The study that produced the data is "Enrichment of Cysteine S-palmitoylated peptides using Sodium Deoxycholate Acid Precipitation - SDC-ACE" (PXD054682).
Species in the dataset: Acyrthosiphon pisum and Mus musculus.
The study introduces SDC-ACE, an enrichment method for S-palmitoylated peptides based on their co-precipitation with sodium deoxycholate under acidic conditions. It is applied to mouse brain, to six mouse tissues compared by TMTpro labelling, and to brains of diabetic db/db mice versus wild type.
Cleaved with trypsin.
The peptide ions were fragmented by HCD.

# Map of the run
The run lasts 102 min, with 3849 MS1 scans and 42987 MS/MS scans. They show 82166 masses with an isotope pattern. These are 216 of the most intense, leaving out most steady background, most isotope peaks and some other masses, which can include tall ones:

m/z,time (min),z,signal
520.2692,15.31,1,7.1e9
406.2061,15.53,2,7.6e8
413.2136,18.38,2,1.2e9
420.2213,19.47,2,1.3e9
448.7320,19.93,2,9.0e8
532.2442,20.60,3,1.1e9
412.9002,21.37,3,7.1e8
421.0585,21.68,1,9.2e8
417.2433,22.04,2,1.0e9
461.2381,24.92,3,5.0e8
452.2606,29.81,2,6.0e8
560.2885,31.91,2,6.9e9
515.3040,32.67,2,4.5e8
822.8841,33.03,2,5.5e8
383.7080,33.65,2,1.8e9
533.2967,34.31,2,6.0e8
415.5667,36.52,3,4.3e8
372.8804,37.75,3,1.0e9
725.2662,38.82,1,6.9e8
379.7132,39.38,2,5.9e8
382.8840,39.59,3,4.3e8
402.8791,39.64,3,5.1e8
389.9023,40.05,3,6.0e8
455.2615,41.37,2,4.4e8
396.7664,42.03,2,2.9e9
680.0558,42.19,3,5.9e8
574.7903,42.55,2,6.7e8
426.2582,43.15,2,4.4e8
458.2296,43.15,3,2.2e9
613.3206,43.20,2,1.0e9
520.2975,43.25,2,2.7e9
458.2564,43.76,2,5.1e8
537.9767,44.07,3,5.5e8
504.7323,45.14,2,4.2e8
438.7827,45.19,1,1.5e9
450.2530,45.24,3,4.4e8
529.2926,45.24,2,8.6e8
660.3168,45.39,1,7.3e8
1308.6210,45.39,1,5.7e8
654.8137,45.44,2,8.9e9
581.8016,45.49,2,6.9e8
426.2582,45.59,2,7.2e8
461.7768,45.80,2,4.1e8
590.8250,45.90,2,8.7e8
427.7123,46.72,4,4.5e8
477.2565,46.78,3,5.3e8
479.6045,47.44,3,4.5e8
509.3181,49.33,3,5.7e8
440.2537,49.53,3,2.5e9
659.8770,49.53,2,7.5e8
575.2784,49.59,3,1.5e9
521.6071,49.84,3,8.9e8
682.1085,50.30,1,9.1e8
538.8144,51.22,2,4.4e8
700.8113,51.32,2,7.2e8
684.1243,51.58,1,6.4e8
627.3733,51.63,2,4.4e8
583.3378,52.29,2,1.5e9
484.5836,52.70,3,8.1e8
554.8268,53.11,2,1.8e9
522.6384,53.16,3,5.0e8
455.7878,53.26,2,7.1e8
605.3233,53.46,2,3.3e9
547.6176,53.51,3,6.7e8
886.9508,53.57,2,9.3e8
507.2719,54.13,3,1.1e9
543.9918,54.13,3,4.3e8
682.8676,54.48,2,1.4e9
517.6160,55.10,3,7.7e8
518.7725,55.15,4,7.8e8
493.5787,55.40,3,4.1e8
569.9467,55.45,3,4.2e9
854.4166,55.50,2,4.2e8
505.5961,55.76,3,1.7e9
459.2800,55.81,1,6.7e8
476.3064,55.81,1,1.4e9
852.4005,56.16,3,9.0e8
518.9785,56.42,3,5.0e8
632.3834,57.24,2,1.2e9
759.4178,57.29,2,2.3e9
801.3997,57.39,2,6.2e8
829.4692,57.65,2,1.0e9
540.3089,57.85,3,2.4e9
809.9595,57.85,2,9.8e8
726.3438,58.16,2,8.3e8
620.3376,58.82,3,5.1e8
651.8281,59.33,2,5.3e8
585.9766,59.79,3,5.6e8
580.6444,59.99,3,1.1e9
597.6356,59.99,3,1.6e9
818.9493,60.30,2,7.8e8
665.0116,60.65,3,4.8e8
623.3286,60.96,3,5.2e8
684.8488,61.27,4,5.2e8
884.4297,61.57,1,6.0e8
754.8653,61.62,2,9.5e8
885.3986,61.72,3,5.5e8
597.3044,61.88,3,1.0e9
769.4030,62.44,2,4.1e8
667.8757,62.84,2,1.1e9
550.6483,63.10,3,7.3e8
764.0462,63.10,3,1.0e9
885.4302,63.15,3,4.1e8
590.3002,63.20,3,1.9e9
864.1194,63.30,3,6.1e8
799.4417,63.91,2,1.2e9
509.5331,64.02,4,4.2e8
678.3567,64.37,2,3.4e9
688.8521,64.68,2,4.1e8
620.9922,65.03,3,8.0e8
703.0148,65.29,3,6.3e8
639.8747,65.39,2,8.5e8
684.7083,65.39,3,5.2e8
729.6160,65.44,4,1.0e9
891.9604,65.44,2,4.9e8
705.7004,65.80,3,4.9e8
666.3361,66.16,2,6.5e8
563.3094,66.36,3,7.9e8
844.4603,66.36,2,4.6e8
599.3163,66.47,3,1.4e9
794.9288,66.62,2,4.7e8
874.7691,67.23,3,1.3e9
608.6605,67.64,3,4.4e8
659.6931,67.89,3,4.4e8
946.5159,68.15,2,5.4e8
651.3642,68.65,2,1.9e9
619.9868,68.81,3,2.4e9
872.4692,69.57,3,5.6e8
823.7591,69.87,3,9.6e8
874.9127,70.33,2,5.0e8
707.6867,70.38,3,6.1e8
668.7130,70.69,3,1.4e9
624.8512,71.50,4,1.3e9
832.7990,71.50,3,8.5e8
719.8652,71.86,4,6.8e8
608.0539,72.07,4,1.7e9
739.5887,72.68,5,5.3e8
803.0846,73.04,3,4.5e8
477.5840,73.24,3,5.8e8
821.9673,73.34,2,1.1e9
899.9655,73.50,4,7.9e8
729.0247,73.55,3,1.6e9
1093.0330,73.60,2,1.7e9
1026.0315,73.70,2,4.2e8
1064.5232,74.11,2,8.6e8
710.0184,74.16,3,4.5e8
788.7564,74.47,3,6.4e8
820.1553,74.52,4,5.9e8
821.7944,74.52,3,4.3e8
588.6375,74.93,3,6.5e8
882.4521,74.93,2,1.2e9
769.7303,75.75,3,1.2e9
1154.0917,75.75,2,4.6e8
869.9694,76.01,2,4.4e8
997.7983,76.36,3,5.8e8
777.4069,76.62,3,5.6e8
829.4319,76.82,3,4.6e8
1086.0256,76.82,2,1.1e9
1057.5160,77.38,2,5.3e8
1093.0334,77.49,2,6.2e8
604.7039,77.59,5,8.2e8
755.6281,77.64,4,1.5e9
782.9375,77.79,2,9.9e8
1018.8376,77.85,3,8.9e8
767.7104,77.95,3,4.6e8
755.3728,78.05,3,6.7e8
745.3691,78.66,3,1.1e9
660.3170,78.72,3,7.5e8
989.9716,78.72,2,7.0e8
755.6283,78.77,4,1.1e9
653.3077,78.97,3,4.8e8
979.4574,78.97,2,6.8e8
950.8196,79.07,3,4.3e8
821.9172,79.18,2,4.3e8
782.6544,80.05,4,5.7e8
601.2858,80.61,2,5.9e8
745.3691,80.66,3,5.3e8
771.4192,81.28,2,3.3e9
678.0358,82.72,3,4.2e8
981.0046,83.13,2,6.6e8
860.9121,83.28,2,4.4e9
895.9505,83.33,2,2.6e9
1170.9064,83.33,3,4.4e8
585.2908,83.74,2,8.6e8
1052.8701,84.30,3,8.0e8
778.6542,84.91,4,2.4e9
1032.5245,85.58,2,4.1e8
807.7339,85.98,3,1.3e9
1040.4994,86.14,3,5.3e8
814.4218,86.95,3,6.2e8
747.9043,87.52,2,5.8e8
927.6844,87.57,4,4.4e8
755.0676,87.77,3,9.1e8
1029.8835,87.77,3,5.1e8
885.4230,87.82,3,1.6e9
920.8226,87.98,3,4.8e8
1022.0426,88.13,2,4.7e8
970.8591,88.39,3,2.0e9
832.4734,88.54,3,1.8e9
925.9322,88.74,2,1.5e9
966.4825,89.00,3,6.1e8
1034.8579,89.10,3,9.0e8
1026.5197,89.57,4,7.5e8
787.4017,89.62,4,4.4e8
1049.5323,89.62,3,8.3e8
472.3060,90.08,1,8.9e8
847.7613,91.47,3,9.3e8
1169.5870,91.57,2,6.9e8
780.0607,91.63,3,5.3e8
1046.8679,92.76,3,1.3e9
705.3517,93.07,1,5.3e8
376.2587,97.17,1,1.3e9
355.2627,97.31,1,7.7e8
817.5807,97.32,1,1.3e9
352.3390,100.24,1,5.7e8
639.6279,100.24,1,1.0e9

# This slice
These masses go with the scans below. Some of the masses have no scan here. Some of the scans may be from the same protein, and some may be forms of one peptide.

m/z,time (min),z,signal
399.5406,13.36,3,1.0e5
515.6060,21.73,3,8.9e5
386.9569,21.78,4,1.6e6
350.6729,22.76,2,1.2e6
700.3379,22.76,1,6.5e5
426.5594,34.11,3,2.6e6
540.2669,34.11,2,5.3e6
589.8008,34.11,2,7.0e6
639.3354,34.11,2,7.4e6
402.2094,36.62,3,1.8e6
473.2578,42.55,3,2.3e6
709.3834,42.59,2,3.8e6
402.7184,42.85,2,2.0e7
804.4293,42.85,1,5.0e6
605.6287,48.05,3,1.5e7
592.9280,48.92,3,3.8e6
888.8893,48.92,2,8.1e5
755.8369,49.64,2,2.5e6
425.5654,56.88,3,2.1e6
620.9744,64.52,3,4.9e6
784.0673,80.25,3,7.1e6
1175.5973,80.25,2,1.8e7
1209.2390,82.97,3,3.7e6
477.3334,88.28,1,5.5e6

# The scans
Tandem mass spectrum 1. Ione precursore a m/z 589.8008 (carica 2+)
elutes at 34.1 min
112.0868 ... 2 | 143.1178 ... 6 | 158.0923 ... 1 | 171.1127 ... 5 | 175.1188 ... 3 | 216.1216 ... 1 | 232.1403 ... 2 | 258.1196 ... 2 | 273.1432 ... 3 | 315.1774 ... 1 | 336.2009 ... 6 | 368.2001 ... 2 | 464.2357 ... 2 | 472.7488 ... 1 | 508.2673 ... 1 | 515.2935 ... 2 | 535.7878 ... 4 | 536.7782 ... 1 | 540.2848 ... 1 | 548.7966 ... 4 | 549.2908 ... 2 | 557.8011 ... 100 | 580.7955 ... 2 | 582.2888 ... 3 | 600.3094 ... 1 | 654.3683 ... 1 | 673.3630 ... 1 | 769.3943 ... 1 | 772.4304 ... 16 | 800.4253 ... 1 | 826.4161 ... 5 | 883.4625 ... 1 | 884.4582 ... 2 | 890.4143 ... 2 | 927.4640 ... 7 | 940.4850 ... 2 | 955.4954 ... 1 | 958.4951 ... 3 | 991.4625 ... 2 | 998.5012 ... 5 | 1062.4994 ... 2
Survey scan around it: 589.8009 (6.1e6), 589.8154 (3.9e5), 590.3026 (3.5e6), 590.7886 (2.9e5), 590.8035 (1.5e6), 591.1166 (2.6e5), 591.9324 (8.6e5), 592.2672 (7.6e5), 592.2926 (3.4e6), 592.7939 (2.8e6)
Top candidate: VATGDRTVM[Oxidation]GR
Conf.: 95%
Protein: Sodium/potassium-transporting ATPase subunit alpha-3 (Atp1a3, Q6PIC6)
Peak labels:
557.8011: precursor-CH4SO^2
772.4304: a8
336.2009: y6-CH4SO^2
143.1178: a2
171.1127: b2
175.1188: y1
991.4625: y9-NH3
515.2935: y5-CH4SO
580.7955: precursor-H2O^2
368.2001: y6^2
940.4850: b10-CH4SO
890.4143: y8-NH3
232.1403: y2
1062.4994: y10-NH3
112.0868: Imm-R-NH3
158.0923: y1-NH3
800.4253: b8
315.1774: y3-CH4SO
883.4625: b9-CH4SO
600.3094: b6

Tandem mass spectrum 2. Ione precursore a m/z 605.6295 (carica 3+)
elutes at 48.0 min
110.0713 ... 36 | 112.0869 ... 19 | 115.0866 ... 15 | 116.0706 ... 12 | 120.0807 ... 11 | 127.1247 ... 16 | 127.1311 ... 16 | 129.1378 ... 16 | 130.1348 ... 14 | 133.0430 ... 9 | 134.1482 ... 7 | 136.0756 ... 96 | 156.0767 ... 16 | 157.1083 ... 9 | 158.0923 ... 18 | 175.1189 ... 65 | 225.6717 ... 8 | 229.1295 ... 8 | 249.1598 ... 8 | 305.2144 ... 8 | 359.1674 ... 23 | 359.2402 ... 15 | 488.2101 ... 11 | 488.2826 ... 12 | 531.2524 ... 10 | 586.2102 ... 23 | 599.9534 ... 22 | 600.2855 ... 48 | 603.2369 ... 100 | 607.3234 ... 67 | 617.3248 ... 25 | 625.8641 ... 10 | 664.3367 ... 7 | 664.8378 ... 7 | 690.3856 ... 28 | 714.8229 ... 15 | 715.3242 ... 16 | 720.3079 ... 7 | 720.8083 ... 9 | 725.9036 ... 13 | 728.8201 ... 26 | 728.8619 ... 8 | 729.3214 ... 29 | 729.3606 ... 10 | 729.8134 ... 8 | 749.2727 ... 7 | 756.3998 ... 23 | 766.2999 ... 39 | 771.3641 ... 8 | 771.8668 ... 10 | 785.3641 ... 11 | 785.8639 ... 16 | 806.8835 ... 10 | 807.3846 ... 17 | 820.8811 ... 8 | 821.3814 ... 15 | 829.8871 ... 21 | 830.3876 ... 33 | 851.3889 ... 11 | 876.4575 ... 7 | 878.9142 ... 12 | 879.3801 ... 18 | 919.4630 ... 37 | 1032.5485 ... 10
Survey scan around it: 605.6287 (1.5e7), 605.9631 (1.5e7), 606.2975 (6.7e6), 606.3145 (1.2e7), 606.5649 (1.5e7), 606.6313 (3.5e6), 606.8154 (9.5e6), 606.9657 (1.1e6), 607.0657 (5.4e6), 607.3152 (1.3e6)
Top candidate: RSDEDYLYREELAR
Conf.: 99%
Protein: NADPH--cytochrome P450 reductase (Por, P37040)
Peak labels:
603.2369: b5
136.0756: Imm-Y
175.1189: y1
766.2999: b6
919.4630: y7-NH3
830.3876: y13^2 13C
729.3214: b11^2 13C
728.8201: b11^2
617.3248: y5
586.2102: b5-NH3
359.1674: b3
756.3998: y6-NH3
599.9534: precursor-NH3^3
829.8871: y13^2
112.0869: Imm-R-NH3
158.0923: y1-NH3
879.3801: b7
785.8639: b12^2 13C
821.3814: b13^2 13C
359.2402: y3
488.2826: y4
851.3889: a7
488.2101: b4
785.3641: b12^2
729.3606: y11^2 13C
1032.5485: y8-NH3
157.1083: y1-H2O
720.8083: b11-NH3^2 13C
820.8811: b13^2
728.8619: y11^2
229.1295: y2-NH3
749.2727: b6-NH3
664.8378: y10^2 13C
664.3367: y10^2
720.3079: b11-NH3^2

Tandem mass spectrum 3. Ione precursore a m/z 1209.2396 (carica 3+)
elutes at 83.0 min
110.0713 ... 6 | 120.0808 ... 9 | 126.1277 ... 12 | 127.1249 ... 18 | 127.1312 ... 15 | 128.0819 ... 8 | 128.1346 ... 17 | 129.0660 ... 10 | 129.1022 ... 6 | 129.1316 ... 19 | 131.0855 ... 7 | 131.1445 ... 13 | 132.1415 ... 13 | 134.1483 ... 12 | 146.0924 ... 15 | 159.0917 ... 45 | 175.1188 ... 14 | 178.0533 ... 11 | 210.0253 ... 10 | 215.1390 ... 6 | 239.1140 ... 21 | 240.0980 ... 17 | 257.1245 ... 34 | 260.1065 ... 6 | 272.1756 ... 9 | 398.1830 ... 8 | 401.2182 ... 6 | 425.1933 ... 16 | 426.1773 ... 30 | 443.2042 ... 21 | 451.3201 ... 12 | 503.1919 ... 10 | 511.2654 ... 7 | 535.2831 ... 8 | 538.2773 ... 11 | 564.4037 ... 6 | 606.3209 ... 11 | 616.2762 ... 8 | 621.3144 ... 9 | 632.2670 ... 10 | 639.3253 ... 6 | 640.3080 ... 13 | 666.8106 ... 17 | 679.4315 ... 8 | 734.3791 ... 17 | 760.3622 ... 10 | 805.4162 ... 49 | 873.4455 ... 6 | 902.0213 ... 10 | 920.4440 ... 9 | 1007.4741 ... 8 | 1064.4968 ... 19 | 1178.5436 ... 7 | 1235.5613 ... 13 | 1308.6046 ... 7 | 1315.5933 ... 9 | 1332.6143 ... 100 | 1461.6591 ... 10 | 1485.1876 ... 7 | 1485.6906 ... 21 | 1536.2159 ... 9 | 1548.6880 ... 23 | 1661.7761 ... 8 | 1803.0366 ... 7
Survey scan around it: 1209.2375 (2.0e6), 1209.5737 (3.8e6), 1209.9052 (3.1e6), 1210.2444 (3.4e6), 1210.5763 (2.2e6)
Top candidate: QQWITPFTNGDKIGC[Carbamidomethyl]FALSEPGNGSDAGAASTTAR
Conf.: 99%
Protein: Short-chain specific acyl-CoA dehydrogenase, mitochondrial (Acads, Q07417)
Peak labels:
1332.6143: y15
805.4162: y9
159.0917: Imm-W
257.1245: b2
426.1773: b3-NH3
1548.6880: y17
239.1140: b2-H2O
443.2042: b3
1485.6906: y30^2 13C
1064.4968: y12
666.8106: y15^2
734.3791: y8
240.0980: b2-NH3
425.1933: b3-H2O
175.1188: y1
640.3080: b5-NH3
1235.5613: y14
538.2773: b4-H2O
606.3209: y6
129.0660: internal AG
1461.6591: y16
632.2670: internal PFTNGD
1315.5933: y15-NH3
920.4440: y10
120.0808: Imm-F
1007.4741: y11
1661.7761: y18
535.2831: y5
1178.5436: y13
1485.1876: y30^2
215.1390: internal IT
639.3253: b5-H2O
401.2182: internal WIT

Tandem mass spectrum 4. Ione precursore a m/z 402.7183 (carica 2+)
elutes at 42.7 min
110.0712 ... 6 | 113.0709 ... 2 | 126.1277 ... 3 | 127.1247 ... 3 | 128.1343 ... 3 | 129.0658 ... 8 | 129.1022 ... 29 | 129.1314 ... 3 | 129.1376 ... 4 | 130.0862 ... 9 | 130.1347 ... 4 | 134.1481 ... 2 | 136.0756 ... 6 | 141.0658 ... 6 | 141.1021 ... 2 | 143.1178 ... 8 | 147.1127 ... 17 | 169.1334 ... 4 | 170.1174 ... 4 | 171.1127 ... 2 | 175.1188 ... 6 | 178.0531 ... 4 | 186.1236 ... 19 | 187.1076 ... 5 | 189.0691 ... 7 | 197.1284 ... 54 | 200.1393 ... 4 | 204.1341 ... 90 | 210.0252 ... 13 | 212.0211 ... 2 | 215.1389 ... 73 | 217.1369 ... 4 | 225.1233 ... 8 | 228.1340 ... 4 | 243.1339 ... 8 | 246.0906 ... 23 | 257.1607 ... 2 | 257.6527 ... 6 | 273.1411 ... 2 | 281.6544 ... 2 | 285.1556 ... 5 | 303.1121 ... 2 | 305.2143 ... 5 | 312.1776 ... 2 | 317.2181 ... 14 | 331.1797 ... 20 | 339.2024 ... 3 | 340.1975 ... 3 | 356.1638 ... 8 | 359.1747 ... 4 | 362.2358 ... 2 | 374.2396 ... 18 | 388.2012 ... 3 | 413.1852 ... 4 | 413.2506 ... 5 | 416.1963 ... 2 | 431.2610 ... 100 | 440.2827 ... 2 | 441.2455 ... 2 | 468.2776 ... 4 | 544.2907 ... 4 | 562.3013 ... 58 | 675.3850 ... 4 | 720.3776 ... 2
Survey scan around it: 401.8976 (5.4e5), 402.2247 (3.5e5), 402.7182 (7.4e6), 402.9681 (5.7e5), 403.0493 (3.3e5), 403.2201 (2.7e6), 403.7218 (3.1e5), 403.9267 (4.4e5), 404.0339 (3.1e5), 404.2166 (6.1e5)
Top candidate: ELMGGIGK
Conf.: 99%
Protein: Reactive oxygen species modulator 1 (Romo1, P60603)
Peak labels:
431.2610: y5
204.1341: y2
215.1389: a2
562.3013: y6
129.1022: y1-H2O
246.0906: internal MGG
186.1236: y2-H2O
374.2396: y4
147.1127: y1
317.2181: y3
130.0862: y1-NH3
356.1638: b3-H2O
243.1339: b2
225.1233: b2-H2O
143.1178: internal GI-CO
189.0691: internal MG
285.1556: internal GGIG
187.1076: y2-NH3
413.1852: b4-H2O
228.1340: internal GGI
359.1747: internal LMGG
675.3850: y7
281.6544: y6^2
273.1411: y6-NH3^2
171.1127: internal GI

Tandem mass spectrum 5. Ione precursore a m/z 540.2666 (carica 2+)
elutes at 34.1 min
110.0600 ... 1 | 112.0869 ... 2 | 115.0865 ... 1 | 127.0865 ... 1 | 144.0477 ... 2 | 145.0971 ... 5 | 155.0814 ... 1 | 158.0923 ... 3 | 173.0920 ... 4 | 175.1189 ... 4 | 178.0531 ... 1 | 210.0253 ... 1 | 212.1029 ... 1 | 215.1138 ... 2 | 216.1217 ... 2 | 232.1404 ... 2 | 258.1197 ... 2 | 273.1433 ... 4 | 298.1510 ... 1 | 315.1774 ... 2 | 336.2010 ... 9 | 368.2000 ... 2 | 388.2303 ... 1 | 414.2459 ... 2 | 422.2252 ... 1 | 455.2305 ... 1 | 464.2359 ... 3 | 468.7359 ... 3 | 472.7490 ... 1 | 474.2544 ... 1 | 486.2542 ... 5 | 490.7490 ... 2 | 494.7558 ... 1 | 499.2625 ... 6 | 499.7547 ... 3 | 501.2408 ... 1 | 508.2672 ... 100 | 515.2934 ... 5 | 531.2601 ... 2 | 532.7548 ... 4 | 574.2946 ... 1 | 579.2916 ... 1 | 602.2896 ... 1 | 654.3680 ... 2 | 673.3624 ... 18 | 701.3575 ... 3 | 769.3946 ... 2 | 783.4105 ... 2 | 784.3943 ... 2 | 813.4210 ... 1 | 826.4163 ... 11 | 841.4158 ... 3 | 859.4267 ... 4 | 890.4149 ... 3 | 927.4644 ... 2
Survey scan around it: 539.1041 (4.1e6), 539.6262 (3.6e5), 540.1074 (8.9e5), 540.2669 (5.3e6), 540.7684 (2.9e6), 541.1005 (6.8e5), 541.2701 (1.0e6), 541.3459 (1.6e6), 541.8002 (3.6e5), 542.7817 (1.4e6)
Compared with scan 1, the neutral mass is about 99.07 Da lighter. The two peak together, so the shorter may have broken off the longer in the ion source. Shared peaks include that scan's y1, y2 and y6^2. Shifted by that mass: that scan's b6 to 501.2408 (b5 here), b8 to 701.3575 (b7 here).
Top candidate: ATGDRTVM[Oxidation]GR
Conf.: 90%
Protein: Sodium/potassium-transporting ATPase subunit alpha-3 (Atp1a3, Q6PIC6) (or a close relative)
Peak labels:
508.2672: precursor-CH4SO^2
673.3624: a7
336.2010: y6-CH4SO^2
145.0971: a2
515.2934: y5-CH4SO
175.1189: y1
173.0920: b2
890.4149: y8-NH3
158.0923: y1-NH3
701.3575: b7
841.4158: b9-CH4SO
784.3943: b8-CH4SO
112.0869: Imm-R-NH3
531.2601: precursor-H2O^2
315.1774: y3-CH4SO
368.2000: y6^2
232.1404: y2
414.2459: y4-CH4SO
215.1138: y2-NH3
579.2916: y5
501.2408: b5
574.2946: a6
212.1029: b3-H2O
155.0814: b2-H2O
602.2896: b6

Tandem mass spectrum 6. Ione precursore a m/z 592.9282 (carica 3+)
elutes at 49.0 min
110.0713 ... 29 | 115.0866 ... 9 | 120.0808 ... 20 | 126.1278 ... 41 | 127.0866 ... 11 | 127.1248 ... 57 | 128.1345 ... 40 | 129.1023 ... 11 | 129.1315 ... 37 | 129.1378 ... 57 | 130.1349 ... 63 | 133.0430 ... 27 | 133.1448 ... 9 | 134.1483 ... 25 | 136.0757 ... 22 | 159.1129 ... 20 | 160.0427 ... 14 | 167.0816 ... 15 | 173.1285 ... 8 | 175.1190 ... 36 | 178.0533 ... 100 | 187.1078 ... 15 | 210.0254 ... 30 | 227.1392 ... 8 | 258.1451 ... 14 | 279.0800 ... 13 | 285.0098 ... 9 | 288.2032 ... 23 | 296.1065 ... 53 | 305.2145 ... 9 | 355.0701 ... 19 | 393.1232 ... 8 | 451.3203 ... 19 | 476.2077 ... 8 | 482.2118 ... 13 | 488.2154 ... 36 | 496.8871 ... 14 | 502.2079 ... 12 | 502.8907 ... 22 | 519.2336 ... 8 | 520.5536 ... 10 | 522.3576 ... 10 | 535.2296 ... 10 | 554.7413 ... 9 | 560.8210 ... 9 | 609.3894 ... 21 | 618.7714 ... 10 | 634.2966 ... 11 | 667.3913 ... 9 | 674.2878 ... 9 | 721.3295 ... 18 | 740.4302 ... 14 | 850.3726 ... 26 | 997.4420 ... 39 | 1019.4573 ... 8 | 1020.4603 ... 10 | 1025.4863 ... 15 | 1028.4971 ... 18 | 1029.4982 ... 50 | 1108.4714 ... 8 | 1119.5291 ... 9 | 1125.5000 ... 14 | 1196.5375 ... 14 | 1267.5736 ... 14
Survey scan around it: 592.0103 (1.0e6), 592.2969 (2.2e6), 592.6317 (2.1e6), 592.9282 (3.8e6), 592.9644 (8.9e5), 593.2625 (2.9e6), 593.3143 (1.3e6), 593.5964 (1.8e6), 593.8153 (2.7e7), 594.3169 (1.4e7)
Top candidate: C[Carbamidomethyl]YSVAAQFEEC[Carbamidomethyl]REK
Conf.: 90%
Protein: DnaJ heat shock protein family (Hsp40) member C13 (Dnajc13, D4AFX7)
Peak labels:
296.1065: a2
997.4420: y7
133.0430: a1
850.3726: y6
136.0757: Imm-Y
120.0808: Imm-F
721.3295: y5
1125.5000: y8
258.1451: y2-H2O
1267.5736: y10
1196.5375: y9
634.2966: y10^2
129.1023: y1-H2O
554.7413: y8-NH3^2
393.1232: b3-H2O
1108.4714: y8-NH3

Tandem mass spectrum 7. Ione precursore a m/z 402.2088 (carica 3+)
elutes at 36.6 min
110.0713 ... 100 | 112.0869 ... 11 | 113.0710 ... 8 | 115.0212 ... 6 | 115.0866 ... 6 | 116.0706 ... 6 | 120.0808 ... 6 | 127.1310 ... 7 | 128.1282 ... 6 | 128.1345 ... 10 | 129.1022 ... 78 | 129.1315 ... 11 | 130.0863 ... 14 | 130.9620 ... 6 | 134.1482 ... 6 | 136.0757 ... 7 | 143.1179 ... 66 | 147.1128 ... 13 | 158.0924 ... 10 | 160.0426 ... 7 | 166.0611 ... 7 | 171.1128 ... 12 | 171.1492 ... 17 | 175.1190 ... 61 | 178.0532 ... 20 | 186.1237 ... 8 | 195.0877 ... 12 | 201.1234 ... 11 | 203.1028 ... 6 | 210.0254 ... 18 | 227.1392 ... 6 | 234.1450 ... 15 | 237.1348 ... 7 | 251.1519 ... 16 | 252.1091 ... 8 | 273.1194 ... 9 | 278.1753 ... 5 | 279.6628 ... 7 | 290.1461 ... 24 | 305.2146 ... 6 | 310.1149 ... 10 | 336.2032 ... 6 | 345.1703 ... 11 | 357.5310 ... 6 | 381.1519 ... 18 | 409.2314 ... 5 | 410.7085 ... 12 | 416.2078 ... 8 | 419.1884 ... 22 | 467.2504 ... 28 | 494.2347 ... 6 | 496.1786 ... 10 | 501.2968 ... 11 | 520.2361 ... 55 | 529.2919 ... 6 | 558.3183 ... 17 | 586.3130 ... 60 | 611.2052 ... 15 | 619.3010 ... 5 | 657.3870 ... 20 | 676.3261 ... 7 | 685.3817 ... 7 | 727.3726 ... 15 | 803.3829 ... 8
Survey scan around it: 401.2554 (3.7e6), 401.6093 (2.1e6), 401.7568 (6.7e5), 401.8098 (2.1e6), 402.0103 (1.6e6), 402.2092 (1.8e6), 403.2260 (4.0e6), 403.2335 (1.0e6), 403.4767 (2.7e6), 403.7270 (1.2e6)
Top candidate: GMRALGVTEDR
Conf.: 99%
Protein: Mitochondrial proton/calcium exchanger protein (Letm1, Q9Z2I0)
Peak labels:
175.1190: y1
586.3130: b6
520.2361: y4
290.1461: y2
419.1884: y3
657.3870: a7
558.3183: a6
345.1703: b3
112.0869: Imm-R-NH3
501.2968: a5
158.0924: y1-NH3
273.1194: y2-NH3
252.1091: y4-NH3^2
416.2078: b4
676.3261: y6
685.3817: b7
529.2919: b5
619.3010: y5

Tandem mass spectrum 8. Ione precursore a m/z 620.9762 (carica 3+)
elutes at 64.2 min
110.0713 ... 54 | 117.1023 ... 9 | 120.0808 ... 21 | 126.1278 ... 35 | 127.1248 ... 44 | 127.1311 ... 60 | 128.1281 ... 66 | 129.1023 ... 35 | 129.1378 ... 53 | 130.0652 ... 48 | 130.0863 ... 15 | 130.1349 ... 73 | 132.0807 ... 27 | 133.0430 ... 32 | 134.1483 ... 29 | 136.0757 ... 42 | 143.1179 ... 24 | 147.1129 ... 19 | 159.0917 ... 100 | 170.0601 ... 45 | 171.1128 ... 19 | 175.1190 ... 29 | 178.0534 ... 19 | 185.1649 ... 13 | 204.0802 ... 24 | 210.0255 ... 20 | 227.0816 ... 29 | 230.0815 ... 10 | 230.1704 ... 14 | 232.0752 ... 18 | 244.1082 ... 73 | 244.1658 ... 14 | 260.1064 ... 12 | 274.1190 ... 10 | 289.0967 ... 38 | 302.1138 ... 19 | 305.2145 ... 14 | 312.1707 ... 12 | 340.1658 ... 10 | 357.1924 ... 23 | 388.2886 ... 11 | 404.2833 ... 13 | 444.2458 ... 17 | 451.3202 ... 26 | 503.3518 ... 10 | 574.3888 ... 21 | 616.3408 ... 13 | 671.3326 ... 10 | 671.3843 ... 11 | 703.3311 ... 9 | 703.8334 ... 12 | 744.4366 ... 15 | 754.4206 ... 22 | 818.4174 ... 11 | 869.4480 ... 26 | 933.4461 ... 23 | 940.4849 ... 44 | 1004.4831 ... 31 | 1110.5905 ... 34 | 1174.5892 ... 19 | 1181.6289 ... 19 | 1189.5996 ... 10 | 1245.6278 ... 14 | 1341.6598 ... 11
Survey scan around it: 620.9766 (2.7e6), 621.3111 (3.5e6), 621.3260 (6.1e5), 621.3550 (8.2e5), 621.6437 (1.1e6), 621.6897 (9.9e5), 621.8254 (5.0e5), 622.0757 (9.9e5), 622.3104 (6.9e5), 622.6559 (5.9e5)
Top candidate: WGLVC[Carbamidomethyl]AGLADM[Oxidation]ARPAEK
Conf.: 99%
Protein: Mitochondrial pyruvate carrier 2 (Mpc2, Q9D023)
Peak labels:
159.0917: Imm-W
244.1082: b2
940.4849: y9-CH4SO
289.0967: internal C[Carbamidomethyl]AG
129.1023: y1-H2O
1110.5905: y11-CH4SO
133.0430: Imm-C(cam)
1004.4831: y9
869.4480: y8-CH4SO
357.1924: b3
933.4461: y8
754.4206: y7-CH4SO
1181.6289: y12-CH4SO
1174.5892: y11
147.1129: y1
444.2458: y4
130.0863: y1-NH3
1245.6278: y12
703.8334: y13^2 13C
671.3843: y6
818.4174: y7
1341.6598: y13-CH4SO
671.3326: y13-CH4SO^2
703.3311: y13^2

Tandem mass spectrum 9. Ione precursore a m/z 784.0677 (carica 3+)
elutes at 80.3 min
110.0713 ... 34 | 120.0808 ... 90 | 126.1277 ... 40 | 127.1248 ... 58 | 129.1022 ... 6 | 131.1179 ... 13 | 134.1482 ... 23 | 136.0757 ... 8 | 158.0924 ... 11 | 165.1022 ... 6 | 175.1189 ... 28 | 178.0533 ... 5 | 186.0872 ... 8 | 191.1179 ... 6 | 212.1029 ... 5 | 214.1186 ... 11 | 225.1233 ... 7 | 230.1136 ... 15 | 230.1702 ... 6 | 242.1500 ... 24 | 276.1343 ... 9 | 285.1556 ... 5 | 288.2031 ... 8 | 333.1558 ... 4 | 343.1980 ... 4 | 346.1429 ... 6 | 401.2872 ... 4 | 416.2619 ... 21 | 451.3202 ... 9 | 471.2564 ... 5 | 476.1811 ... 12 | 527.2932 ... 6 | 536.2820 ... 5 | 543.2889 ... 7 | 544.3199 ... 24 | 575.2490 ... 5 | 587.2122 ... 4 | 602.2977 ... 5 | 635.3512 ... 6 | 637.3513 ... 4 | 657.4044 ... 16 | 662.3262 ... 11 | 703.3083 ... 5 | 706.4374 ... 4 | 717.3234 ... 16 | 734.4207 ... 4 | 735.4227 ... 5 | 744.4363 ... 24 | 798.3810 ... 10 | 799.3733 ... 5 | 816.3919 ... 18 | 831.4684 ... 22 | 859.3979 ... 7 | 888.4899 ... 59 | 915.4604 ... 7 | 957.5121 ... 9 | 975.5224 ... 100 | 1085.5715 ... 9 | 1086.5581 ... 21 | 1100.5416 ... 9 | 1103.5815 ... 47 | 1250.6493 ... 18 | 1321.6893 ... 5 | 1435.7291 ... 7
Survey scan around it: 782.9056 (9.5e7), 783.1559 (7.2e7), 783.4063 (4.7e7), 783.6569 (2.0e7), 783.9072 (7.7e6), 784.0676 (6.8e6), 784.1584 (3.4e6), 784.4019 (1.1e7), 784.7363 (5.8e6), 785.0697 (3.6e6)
Top candidate: IQTQMDVVNAFQSGSSIQGALR
Conf.: 99%
Protein: ATPase, Ca++ transporting, plasma membrane 1 (Atp2b1, A0A1W2P772)
Peak labels:
975.5224: y10
120.0808: Imm-F
888.4899: y9
1103.5815: y11
175.1189: y1
242.1500: b2
744.4363: y7
544.3199: y5
831.4684: y8
416.2619: y4
1086.5581: y11-NH3
816.3919: b7
1250.6493: y12
657.4044: y6
717.3234: b6
230.1136: internal QT
476.1811: internal TQMD
158.0924: y1-NH3
214.1186: internal VN
798.3810: b7-H2O
276.1343: internal FQ
1085.5715: y11-H2O
957.5121: y10-H2O
1100.5416: b10
186.0872: internal NA
288.2031: y2
225.1233: b2-NH3
915.4604: b8
543.2889: y11-H2O^2
1435.7291: y14
527.2932: y5-NH3
346.1429: internal MDV
1321.6893: y13
285.1556: internal VNA
212.1029: internal QT-H2O
602.2977: b5
471.2564: b4
799.3733: b7-NH3
333.1558: internal NAF
343.1980: b3

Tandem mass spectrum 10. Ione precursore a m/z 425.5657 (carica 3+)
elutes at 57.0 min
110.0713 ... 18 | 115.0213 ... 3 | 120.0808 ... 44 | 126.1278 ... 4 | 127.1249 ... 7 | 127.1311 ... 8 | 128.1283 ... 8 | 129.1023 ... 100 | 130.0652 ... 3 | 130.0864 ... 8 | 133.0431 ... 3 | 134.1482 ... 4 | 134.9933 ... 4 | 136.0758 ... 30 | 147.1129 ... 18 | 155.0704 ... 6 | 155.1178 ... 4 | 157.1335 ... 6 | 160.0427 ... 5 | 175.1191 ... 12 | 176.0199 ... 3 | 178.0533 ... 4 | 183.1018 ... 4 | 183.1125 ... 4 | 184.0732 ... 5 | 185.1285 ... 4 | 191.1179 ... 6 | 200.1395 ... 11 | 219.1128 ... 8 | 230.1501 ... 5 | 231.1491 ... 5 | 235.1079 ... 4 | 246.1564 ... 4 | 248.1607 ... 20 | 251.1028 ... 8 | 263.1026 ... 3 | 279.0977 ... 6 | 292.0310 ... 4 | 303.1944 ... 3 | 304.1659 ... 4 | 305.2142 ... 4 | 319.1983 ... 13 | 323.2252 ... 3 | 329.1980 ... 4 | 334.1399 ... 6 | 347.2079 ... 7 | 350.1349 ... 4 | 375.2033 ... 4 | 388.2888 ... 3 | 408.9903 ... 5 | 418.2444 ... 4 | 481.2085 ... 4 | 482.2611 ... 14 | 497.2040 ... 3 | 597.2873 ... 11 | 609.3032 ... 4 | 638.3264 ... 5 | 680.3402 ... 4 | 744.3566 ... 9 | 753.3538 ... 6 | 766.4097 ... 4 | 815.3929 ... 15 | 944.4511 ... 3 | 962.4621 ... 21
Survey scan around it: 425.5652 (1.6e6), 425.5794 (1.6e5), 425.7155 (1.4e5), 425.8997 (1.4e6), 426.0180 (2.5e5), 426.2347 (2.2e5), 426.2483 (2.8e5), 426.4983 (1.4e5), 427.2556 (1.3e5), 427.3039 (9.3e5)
Top candidate: IAKFAFDYATK
Conf.: 99%
Protein: Isocitrate dehydrogenase [NAD] subunit, mitochondrial (Idh3b, A0A668KL51)
Peak labels:
129.1023: y1-H2O
120.0808: Imm-F
136.0758: Imm-Y
962.4621: y8
248.1607: y2
147.1129: y1
815.3929: y7
482.2611: y4
319.1983: y3
597.2873: y5
744.3566: y6
130.0864: y1-NH3
347.2079: internal AKF
157.1335: a2
334.1399: internal AFD
230.1501: y2-H2O
481.2085: internal FAFD
350.1349: internal DYA
185.1285: b2
418.2444: internal AKFA
944.4511: y8-H2O
497.2040: internal AFDY

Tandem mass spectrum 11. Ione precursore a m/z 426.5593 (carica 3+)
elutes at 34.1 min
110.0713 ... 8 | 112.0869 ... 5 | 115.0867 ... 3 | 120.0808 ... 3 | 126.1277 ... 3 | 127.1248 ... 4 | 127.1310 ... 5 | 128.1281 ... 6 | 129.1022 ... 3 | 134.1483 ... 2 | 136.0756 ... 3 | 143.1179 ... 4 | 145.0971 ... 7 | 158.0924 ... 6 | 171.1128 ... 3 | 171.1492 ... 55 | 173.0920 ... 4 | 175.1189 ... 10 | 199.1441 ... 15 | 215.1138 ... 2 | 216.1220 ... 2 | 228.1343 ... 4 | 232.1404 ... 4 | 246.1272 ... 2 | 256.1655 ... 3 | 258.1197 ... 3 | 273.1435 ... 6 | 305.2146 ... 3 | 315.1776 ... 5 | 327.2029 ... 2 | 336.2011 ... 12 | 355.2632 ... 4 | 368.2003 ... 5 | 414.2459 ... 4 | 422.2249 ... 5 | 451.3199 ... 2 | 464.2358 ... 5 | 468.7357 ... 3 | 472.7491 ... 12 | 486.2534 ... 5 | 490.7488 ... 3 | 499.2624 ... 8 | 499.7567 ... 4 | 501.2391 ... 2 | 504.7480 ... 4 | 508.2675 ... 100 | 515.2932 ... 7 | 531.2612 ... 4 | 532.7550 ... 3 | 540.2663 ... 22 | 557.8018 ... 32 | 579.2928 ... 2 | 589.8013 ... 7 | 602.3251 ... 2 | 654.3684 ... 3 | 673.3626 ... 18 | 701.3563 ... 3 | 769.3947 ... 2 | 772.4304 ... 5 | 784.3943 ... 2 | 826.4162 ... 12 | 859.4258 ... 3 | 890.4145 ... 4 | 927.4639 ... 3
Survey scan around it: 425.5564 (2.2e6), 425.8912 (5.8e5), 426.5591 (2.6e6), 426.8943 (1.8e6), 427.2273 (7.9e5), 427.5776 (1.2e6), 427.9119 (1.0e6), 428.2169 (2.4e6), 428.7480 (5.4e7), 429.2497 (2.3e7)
Against scan 1, this peptide measures about 99.07 Da heavier. The two peak together, so the shorter may have broken off the longer in the ion source. Shared peaks include scan 1's y1, y2 and y6^2.
Top candidate: VVATGDRTVM[Oxidation]GR
Conf.: 99%
Protein: Sodium/potassium-transporting ATPase subunit alpha-3 (Atp1a3, Q6PIC6)
Peak labels:
508.2675: y10-CH4SO^2
171.1492: a2
557.8018: y11-CH4SO^2
540.2663: y10^2
199.1441: b2
472.7491: y9-CH4SO^2
336.2011: y6-CH4SO^2
175.1189: y1
515.2932: y5-CH4SO
589.8013: y11^2
158.0924: y1-NH3
112.0869: Imm-R-NH3
368.2003: y6^2
315.1776: y3-CH4SO
504.7480: y9^2
232.1404: y2
890.4145: y8-NH3
531.2612: y10-H2O^2
414.2459: y4-CH4SO
215.1138: y2-NH3
579.2928: y5

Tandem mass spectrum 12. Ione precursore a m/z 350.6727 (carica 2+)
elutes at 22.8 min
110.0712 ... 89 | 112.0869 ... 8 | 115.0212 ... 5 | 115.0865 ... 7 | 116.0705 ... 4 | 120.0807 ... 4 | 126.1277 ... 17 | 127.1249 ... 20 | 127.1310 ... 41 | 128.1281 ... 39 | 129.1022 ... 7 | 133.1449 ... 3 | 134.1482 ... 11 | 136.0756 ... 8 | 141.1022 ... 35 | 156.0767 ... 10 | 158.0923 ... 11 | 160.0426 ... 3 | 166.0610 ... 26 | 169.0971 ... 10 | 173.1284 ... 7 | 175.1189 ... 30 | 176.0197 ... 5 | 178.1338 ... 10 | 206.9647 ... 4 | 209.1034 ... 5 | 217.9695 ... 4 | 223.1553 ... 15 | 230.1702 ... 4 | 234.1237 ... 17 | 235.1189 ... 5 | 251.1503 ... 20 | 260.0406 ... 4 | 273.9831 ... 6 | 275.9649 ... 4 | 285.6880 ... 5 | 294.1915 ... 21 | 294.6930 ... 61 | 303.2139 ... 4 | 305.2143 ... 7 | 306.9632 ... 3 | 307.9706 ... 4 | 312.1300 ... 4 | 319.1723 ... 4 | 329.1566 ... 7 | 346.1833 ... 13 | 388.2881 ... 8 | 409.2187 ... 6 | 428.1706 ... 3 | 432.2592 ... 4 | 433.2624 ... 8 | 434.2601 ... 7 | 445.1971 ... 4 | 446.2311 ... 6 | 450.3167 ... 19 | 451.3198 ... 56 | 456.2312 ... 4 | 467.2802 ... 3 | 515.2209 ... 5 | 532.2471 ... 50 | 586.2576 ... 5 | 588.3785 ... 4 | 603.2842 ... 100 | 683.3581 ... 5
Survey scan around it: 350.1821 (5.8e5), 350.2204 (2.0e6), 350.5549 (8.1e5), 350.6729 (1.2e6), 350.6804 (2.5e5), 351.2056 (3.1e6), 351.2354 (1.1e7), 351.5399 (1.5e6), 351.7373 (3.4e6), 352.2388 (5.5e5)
Top candidate: PAGENGR
Conf.: 90%
Protein: NADPH--cytochrome P450 reductase (Por, P37040)
Peak labels:
603.2842: y6
532.2471: y5
141.1022: a2
175.1189: y1
346.1833: y3
158.0923: y1-NH3
169.0971: b2
112.0869: Imm-R-NH3
329.1566: y3-NH3
586.2576: y6-NH3
515.2209: y5-NH3

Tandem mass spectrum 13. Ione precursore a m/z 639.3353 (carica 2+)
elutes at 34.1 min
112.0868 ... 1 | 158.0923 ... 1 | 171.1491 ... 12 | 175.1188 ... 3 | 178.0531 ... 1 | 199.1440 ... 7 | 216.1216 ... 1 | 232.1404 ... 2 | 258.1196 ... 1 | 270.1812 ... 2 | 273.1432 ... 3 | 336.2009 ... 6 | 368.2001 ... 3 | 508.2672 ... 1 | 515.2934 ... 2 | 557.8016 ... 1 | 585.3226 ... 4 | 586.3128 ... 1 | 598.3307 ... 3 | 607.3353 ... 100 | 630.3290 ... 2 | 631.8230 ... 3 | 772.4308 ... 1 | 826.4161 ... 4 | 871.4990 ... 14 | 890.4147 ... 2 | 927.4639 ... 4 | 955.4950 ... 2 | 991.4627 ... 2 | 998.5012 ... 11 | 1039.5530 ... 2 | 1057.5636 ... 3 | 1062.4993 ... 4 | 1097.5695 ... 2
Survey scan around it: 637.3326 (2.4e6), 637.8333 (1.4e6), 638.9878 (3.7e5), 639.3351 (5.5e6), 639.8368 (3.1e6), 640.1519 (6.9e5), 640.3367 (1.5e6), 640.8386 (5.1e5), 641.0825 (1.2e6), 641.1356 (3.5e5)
Same neutral mass as scan 11, in a different charge state and at about the same time. Shared peaks include that scan's b2, y1, y2 and y6^2.
Top candidate: VVATGDRTVM[Oxidation]GR
Conf.: 90%
Protein: Sodium/potassium-transporting ATPase subunit alpha-3 (Atp1a3, Q6PIC6)
Peak labels:
607.3353: precursor-CH4SO^2
171.1491: a2
199.1440: b2
336.2009: y6-CH4SO^2
1062.4993: y10-NH3
175.1188: y1
368.2001: y6^2
630.3290: precursor-H2O^2
991.4627: y9-NH3
515.2934: y5-CH4SO
270.1812: b3
1039.5530: b11-CH4SO
890.4147: y8-NH3
232.1404: y2
112.0868: Imm-R-NH3
158.0923: y1-NH3

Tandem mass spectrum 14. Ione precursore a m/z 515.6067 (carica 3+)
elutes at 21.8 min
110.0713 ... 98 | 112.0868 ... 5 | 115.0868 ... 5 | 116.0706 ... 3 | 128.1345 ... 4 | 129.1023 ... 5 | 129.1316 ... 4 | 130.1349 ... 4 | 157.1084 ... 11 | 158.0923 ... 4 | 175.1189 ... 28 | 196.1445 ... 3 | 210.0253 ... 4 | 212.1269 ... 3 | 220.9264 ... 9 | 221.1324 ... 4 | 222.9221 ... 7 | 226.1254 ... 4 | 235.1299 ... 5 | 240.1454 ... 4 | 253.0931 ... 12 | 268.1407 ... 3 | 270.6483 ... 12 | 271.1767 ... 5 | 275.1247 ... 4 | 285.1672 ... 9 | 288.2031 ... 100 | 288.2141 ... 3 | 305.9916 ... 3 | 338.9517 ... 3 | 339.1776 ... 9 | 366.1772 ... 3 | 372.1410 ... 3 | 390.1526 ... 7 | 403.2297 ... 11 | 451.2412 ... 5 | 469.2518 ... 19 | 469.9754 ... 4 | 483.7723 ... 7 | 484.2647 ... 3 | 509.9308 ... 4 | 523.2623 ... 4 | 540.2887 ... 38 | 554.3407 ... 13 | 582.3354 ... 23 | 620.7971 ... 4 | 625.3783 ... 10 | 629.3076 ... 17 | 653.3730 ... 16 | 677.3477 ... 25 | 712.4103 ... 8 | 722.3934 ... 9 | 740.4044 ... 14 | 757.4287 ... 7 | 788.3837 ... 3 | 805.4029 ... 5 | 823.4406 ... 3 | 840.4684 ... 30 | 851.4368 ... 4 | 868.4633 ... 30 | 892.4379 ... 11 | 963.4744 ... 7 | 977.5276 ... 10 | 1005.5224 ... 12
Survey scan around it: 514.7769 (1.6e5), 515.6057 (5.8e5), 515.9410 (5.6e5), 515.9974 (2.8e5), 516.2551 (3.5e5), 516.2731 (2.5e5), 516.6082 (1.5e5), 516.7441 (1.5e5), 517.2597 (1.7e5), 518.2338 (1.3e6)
Top candidate: RQPSIASQHHDIR
Conf.: 99%
Protein: ATPase, Ca++ transporting, plasma membrane 1 (Atp2b1, A0A1W2P772)
Peak labels:
288.2031: y2
110.0713: Imm-H
540.2887: y4
840.4684: a8
868.4633: b8
175.1189: y1
677.3477: y5
582.3354: b5
469.2518: b4
629.3076: b11^2
653.3730: b6
740.4044: b7
554.3407: a5
1005.5224: b9
253.0931: internal HD
270.6483: y4^2
892.4379: y7
157.1084: y1-H2O
403.2297: y3
625.3783: a6
977.5276: a9
285.1672: b2
339.1776: y5^2
722.3934: b7-H2O
712.4103: a7
390.1526: internal HHD
963.4744: y8
112.0868: Imm-R-NH3
451.2412: b4-H2O
271.1767: y2-NH3
235.1299: b4^2
805.4029: y6
620.7971: b11-NH3^2
226.1254: b4-H2O^2
523.2623: y4-NH3
851.4368: b8-NH3
158.0923: y1-NH3
275.1247: internal HH
509.9308: precursor-NH3^3
268.1407: b2-NH3
788.3837: y6-NH3
366.1772: internal HDI

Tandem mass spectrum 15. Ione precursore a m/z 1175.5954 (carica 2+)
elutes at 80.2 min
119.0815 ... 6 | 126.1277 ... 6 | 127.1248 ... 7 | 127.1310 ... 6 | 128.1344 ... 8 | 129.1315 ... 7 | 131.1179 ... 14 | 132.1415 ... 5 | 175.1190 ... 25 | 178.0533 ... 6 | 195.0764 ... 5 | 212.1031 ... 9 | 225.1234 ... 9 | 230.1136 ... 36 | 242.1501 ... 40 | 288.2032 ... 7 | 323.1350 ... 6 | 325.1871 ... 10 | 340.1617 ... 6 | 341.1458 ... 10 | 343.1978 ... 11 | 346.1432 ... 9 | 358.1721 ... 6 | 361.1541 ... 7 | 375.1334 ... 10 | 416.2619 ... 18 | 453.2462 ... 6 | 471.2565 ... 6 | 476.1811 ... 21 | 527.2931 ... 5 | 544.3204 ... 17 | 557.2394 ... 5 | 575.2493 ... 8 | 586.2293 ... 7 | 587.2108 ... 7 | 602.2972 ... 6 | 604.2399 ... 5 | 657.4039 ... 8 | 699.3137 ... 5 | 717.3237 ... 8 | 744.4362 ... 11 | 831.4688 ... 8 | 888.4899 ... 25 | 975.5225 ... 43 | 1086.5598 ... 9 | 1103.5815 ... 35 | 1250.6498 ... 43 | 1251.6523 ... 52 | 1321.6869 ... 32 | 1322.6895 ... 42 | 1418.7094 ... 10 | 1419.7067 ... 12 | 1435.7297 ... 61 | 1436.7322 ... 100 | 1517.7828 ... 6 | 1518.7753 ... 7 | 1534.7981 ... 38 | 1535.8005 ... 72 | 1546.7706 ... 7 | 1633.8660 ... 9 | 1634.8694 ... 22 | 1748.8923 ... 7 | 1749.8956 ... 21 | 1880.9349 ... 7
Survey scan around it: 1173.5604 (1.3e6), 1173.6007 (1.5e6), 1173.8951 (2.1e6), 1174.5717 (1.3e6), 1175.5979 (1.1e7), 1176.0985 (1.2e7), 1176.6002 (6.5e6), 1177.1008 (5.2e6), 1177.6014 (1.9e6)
Same neutral mass as scan 9, at another charge and at about the same time. Shared peaks include scan 9's y7, y8, y9, y10, y11, y12, y13 and y14.
Top candidate: IQTQMDVVNAFQSGSSIQGALR
Conf.: 99%
Protein: ATPase, Ca++ transporting, plasma membrane 1 (Atp2b1, A0A1W2P772)
Peak labels:
1436.7322: y14 13C
1435.7297: y14
1251.6523: y12 13C
975.5225: y10
1250.6498: y12
1322.6895: y13 13C
242.1501: b2
1534.7981: y15
230.1136: internal QT
1103.5815: y11
1321.6869: y13
175.1190: y1
888.4899: y9
476.1811: internal TQMD
416.2619: y4
544.3204: y5
1419.7067: y14-NH3 13C
343.1978: b3
744.4362: y7
325.1871: b3-H2O
375.1334: internal QMD
1418.7094: y14-NH3
212.1031: internal QT-H2O
1633.8660: y16
1086.5598: y11-NH3
225.1234: b2-NH3
346.1432: internal MDV
717.3237: b6
831.4688: y8
657.4039: y6
288.2032: y2
361.1541: internal TQM
1748.8923: y17
1518.7753: y15-NH3 13C
358.1721: internal QTQ
471.2565: b4
340.1617: internal QTQ-H2O
453.2462: b4-H2O
602.2972: b5
1517.7828: y15-NH3
699.3137: b6-H2O
527.2931: y5-NH3

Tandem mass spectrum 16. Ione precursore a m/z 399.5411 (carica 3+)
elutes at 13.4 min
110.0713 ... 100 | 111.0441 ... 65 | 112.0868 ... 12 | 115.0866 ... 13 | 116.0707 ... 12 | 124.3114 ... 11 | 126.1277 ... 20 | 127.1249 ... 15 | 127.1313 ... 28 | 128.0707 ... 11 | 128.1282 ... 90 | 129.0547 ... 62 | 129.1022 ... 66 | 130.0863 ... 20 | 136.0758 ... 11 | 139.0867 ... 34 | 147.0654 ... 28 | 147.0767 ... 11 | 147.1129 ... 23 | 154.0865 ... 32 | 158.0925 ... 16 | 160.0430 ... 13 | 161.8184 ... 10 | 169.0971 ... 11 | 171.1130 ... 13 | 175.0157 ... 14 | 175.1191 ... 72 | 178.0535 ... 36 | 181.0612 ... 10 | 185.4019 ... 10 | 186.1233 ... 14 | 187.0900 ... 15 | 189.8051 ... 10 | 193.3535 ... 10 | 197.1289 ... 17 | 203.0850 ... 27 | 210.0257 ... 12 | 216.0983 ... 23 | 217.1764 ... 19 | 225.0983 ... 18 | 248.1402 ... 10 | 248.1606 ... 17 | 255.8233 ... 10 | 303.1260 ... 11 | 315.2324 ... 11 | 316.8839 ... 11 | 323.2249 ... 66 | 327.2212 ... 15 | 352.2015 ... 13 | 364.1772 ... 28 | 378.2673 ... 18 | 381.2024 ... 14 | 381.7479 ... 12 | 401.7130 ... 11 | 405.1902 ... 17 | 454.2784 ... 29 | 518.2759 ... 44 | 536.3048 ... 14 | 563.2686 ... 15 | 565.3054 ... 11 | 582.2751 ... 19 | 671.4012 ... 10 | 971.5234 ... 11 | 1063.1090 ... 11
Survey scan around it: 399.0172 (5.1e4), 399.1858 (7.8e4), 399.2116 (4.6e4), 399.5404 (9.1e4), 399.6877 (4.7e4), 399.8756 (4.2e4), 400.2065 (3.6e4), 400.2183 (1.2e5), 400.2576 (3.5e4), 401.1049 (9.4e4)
Top candidate: no reliable match

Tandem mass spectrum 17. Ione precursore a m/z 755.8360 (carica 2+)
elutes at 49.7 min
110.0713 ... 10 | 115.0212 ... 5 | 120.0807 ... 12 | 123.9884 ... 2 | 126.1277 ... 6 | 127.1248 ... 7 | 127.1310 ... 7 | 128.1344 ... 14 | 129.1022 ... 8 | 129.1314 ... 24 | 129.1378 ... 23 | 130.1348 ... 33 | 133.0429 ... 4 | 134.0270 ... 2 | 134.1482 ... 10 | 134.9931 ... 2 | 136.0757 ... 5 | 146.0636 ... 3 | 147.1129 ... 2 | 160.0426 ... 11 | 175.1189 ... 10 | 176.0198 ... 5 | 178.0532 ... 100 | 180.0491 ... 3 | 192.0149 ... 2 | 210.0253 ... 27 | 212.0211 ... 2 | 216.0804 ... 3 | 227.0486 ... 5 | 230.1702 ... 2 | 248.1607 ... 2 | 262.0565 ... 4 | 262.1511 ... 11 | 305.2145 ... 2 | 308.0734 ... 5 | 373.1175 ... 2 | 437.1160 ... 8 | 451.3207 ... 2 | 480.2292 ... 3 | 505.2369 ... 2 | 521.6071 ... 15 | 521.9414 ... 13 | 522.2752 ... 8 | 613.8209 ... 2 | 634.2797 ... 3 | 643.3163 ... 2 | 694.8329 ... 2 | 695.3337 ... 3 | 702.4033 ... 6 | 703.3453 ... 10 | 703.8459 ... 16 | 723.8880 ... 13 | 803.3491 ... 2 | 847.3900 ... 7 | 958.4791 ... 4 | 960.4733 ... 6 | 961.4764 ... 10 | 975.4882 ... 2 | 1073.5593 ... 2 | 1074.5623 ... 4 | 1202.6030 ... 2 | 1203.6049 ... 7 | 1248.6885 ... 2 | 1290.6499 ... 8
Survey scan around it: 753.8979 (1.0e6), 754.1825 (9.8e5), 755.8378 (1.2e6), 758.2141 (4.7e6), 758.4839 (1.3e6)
Top candidate: C[Carbamidomethyl]M[Oxidation]EIINVEAGDSR selected as M+1
Conf.: 85%
Protein: Glycoprotein-N-acetylgalactosamine 3-beta-galactosyltransferase 1 (C1galt1, Q9JJ06)
Peak labels:
262.1511: y2
175.1189: y1
961.4764: y9 13C
437.1160: b3
1203.6049: y11 13C
847.3900: y8
960.4733: y9
308.0734: b2
1074.5623: y10 13C
133.0429: a1
634.2797: y6
505.2369: y5
1073.5593: y10
373.1175: b3-CH4SO
1202.6030: y11

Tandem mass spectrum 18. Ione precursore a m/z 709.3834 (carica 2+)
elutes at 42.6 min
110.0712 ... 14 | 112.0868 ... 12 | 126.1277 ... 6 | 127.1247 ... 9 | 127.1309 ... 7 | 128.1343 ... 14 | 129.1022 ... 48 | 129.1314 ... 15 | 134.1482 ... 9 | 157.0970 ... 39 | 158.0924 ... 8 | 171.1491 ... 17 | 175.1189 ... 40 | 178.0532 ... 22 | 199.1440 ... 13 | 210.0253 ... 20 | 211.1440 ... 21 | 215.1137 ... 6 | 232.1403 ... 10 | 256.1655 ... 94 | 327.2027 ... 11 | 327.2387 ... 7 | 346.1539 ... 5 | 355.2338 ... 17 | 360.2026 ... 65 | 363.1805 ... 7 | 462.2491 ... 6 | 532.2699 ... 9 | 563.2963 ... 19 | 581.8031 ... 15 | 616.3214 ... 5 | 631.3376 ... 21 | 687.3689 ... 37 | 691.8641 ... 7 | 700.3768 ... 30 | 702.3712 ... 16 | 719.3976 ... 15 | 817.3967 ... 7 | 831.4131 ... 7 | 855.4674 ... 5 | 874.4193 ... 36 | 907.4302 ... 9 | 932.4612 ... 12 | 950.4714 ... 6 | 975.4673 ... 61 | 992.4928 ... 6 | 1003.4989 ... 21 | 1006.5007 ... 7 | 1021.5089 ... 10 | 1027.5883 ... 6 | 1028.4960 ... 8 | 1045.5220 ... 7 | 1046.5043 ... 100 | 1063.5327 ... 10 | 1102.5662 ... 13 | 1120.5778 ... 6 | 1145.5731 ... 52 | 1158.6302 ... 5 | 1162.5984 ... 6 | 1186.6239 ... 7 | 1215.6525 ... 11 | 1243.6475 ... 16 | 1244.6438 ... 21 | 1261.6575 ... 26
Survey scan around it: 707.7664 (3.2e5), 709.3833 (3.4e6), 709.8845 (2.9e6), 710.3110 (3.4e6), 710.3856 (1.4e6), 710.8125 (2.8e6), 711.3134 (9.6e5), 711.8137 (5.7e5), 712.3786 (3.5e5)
Against scan 11, this peptide measures about 140.10 Da heavier. Shared peaks include that scan's y1 and y2. Shifted by that mass: that scan's y5 to 719.3976 (y6 here).
Top candidate: GVVVATGDRTVMGR
Conf.: 99%
Protein: Sodium/potassium-transporting ATPase subunit alpha-3 (Atp1a3, Q6PIC6)
Peak labels:
1046.5043: y10-NH3
256.1655: b3
975.4673: y9-NH3
1145.5731: y11-NH3
129.1022: a2
175.1189: y1
157.0970: b2
874.4193: y8-NH3
700.3768: precursor-H2O^2
1261.6575: y12
1244.6438: y12-NH3
631.3376: y12^2
563.2963: y5
355.2338: b4
171.1491: internal VV-CO
1243.6475: b13
702.3712: y6-NH3
581.8031: y11^2
719.3976: y6
199.1440: internal VV
112.0868: Imm-R-NH3
1215.6525: a13
1063.5327: y10
232.1403: y2
532.2699: y10^2
158.0924: y1-NH3
1045.5220: y10-H2O
817.3967: y7-NH3
363.1805: y3
1186.6239: b12
327.2387: a4
992.4928: y9
1162.5984: y11
215.1137: y2-NH3
462.2491: y4
1158.6302: a12
855.4674: b9
346.1539: y3-NH3

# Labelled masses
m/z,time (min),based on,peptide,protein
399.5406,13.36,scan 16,unknown,-
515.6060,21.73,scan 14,RQPSIASQHHDIR,Atp2b1
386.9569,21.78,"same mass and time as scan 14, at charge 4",RQPSIASQHHDIR,Atp2b1
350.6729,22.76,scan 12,PAGENGR,Por
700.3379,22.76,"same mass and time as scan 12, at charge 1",PAGENGR,Por
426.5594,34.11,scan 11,VVATGDRTVM[Oxidation]GR,Atp1a3
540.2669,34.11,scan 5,ATGDRTVM[Oxidation]GR,Atp1a3 (or a close relative)
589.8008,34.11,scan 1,VATGDRTVM[Oxidation]GR,Atp1a3
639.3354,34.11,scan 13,VVATGDRTVM[Oxidation]GR,Atp1a3
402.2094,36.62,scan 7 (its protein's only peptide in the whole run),GMRALGVTEDR,Letm1 (rests on one peptide)
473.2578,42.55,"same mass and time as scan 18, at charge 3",GVVVATGDRTVMGR,Atp1a3
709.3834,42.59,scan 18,GVVVATGDRTVMGR,Atp1a3
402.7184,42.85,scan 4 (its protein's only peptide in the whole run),ELMGGIGK,Romo1 (rests on one peptide)
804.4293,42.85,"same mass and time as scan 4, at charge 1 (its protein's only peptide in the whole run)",ELMGGIGK,Romo1 (rests on one peptide)
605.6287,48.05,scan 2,RSDEDYLYREELAR,Por
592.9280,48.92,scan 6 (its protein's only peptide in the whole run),C[Carbamidomethyl]YSVAAQFEEC[Carbamidomethyl]REK,Dnajc13 (rests on one peptide)
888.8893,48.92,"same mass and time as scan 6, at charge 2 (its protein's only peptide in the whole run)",C[Carbamidomethyl]YSVAAQFEEC[Carbamidomethyl]REK,Dnajc13 (rests on one peptide)
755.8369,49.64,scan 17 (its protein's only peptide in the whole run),C[Carbamidomethyl]M[Oxidation]EIINVEAGDSR selected as M+1,C1galt1 (rests on one peptide)
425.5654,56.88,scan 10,IAKFAFDYATK,Idh3b
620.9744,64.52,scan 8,WGLVC[Carbamidomethyl]AGLADM[Oxidation]ARPAEK,Mpc2
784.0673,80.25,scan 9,IQTQMDVVNAFQSGSSIQGALR,Atp2b1
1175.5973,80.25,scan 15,IQTQMDVVNAFQSGSSIQGALR,Atp2b1
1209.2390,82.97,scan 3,QQWITPFTNGDKIGC[Carbamidomethyl]FALSEPGNGSDAGAASTTAR,Acads
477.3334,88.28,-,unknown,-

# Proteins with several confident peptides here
- Scans 1, 5, 11, 13 and 18: 4 peptides of Sodium/potassium-transporting ATPase subunit alpha-3 (Atp1a3, Q6PIC6). These scans cover residues 246-259 of its 1013 residues. 1 of the peptides could also come from a close relative.
- Scans 2 and 12: 2 peptides of NADPH--cytochrome P450 reductase (Por, P37040). These scans cover residues 499-505 and 568-581 of its 678 residues.
- Scans 9, 14 and 15: 2 peptides of ATPase, Ca++ transporting, plasma membrane 1 (Atp2b1, A0A1W2P772). These scans cover residues 182-216 of its 317 residues.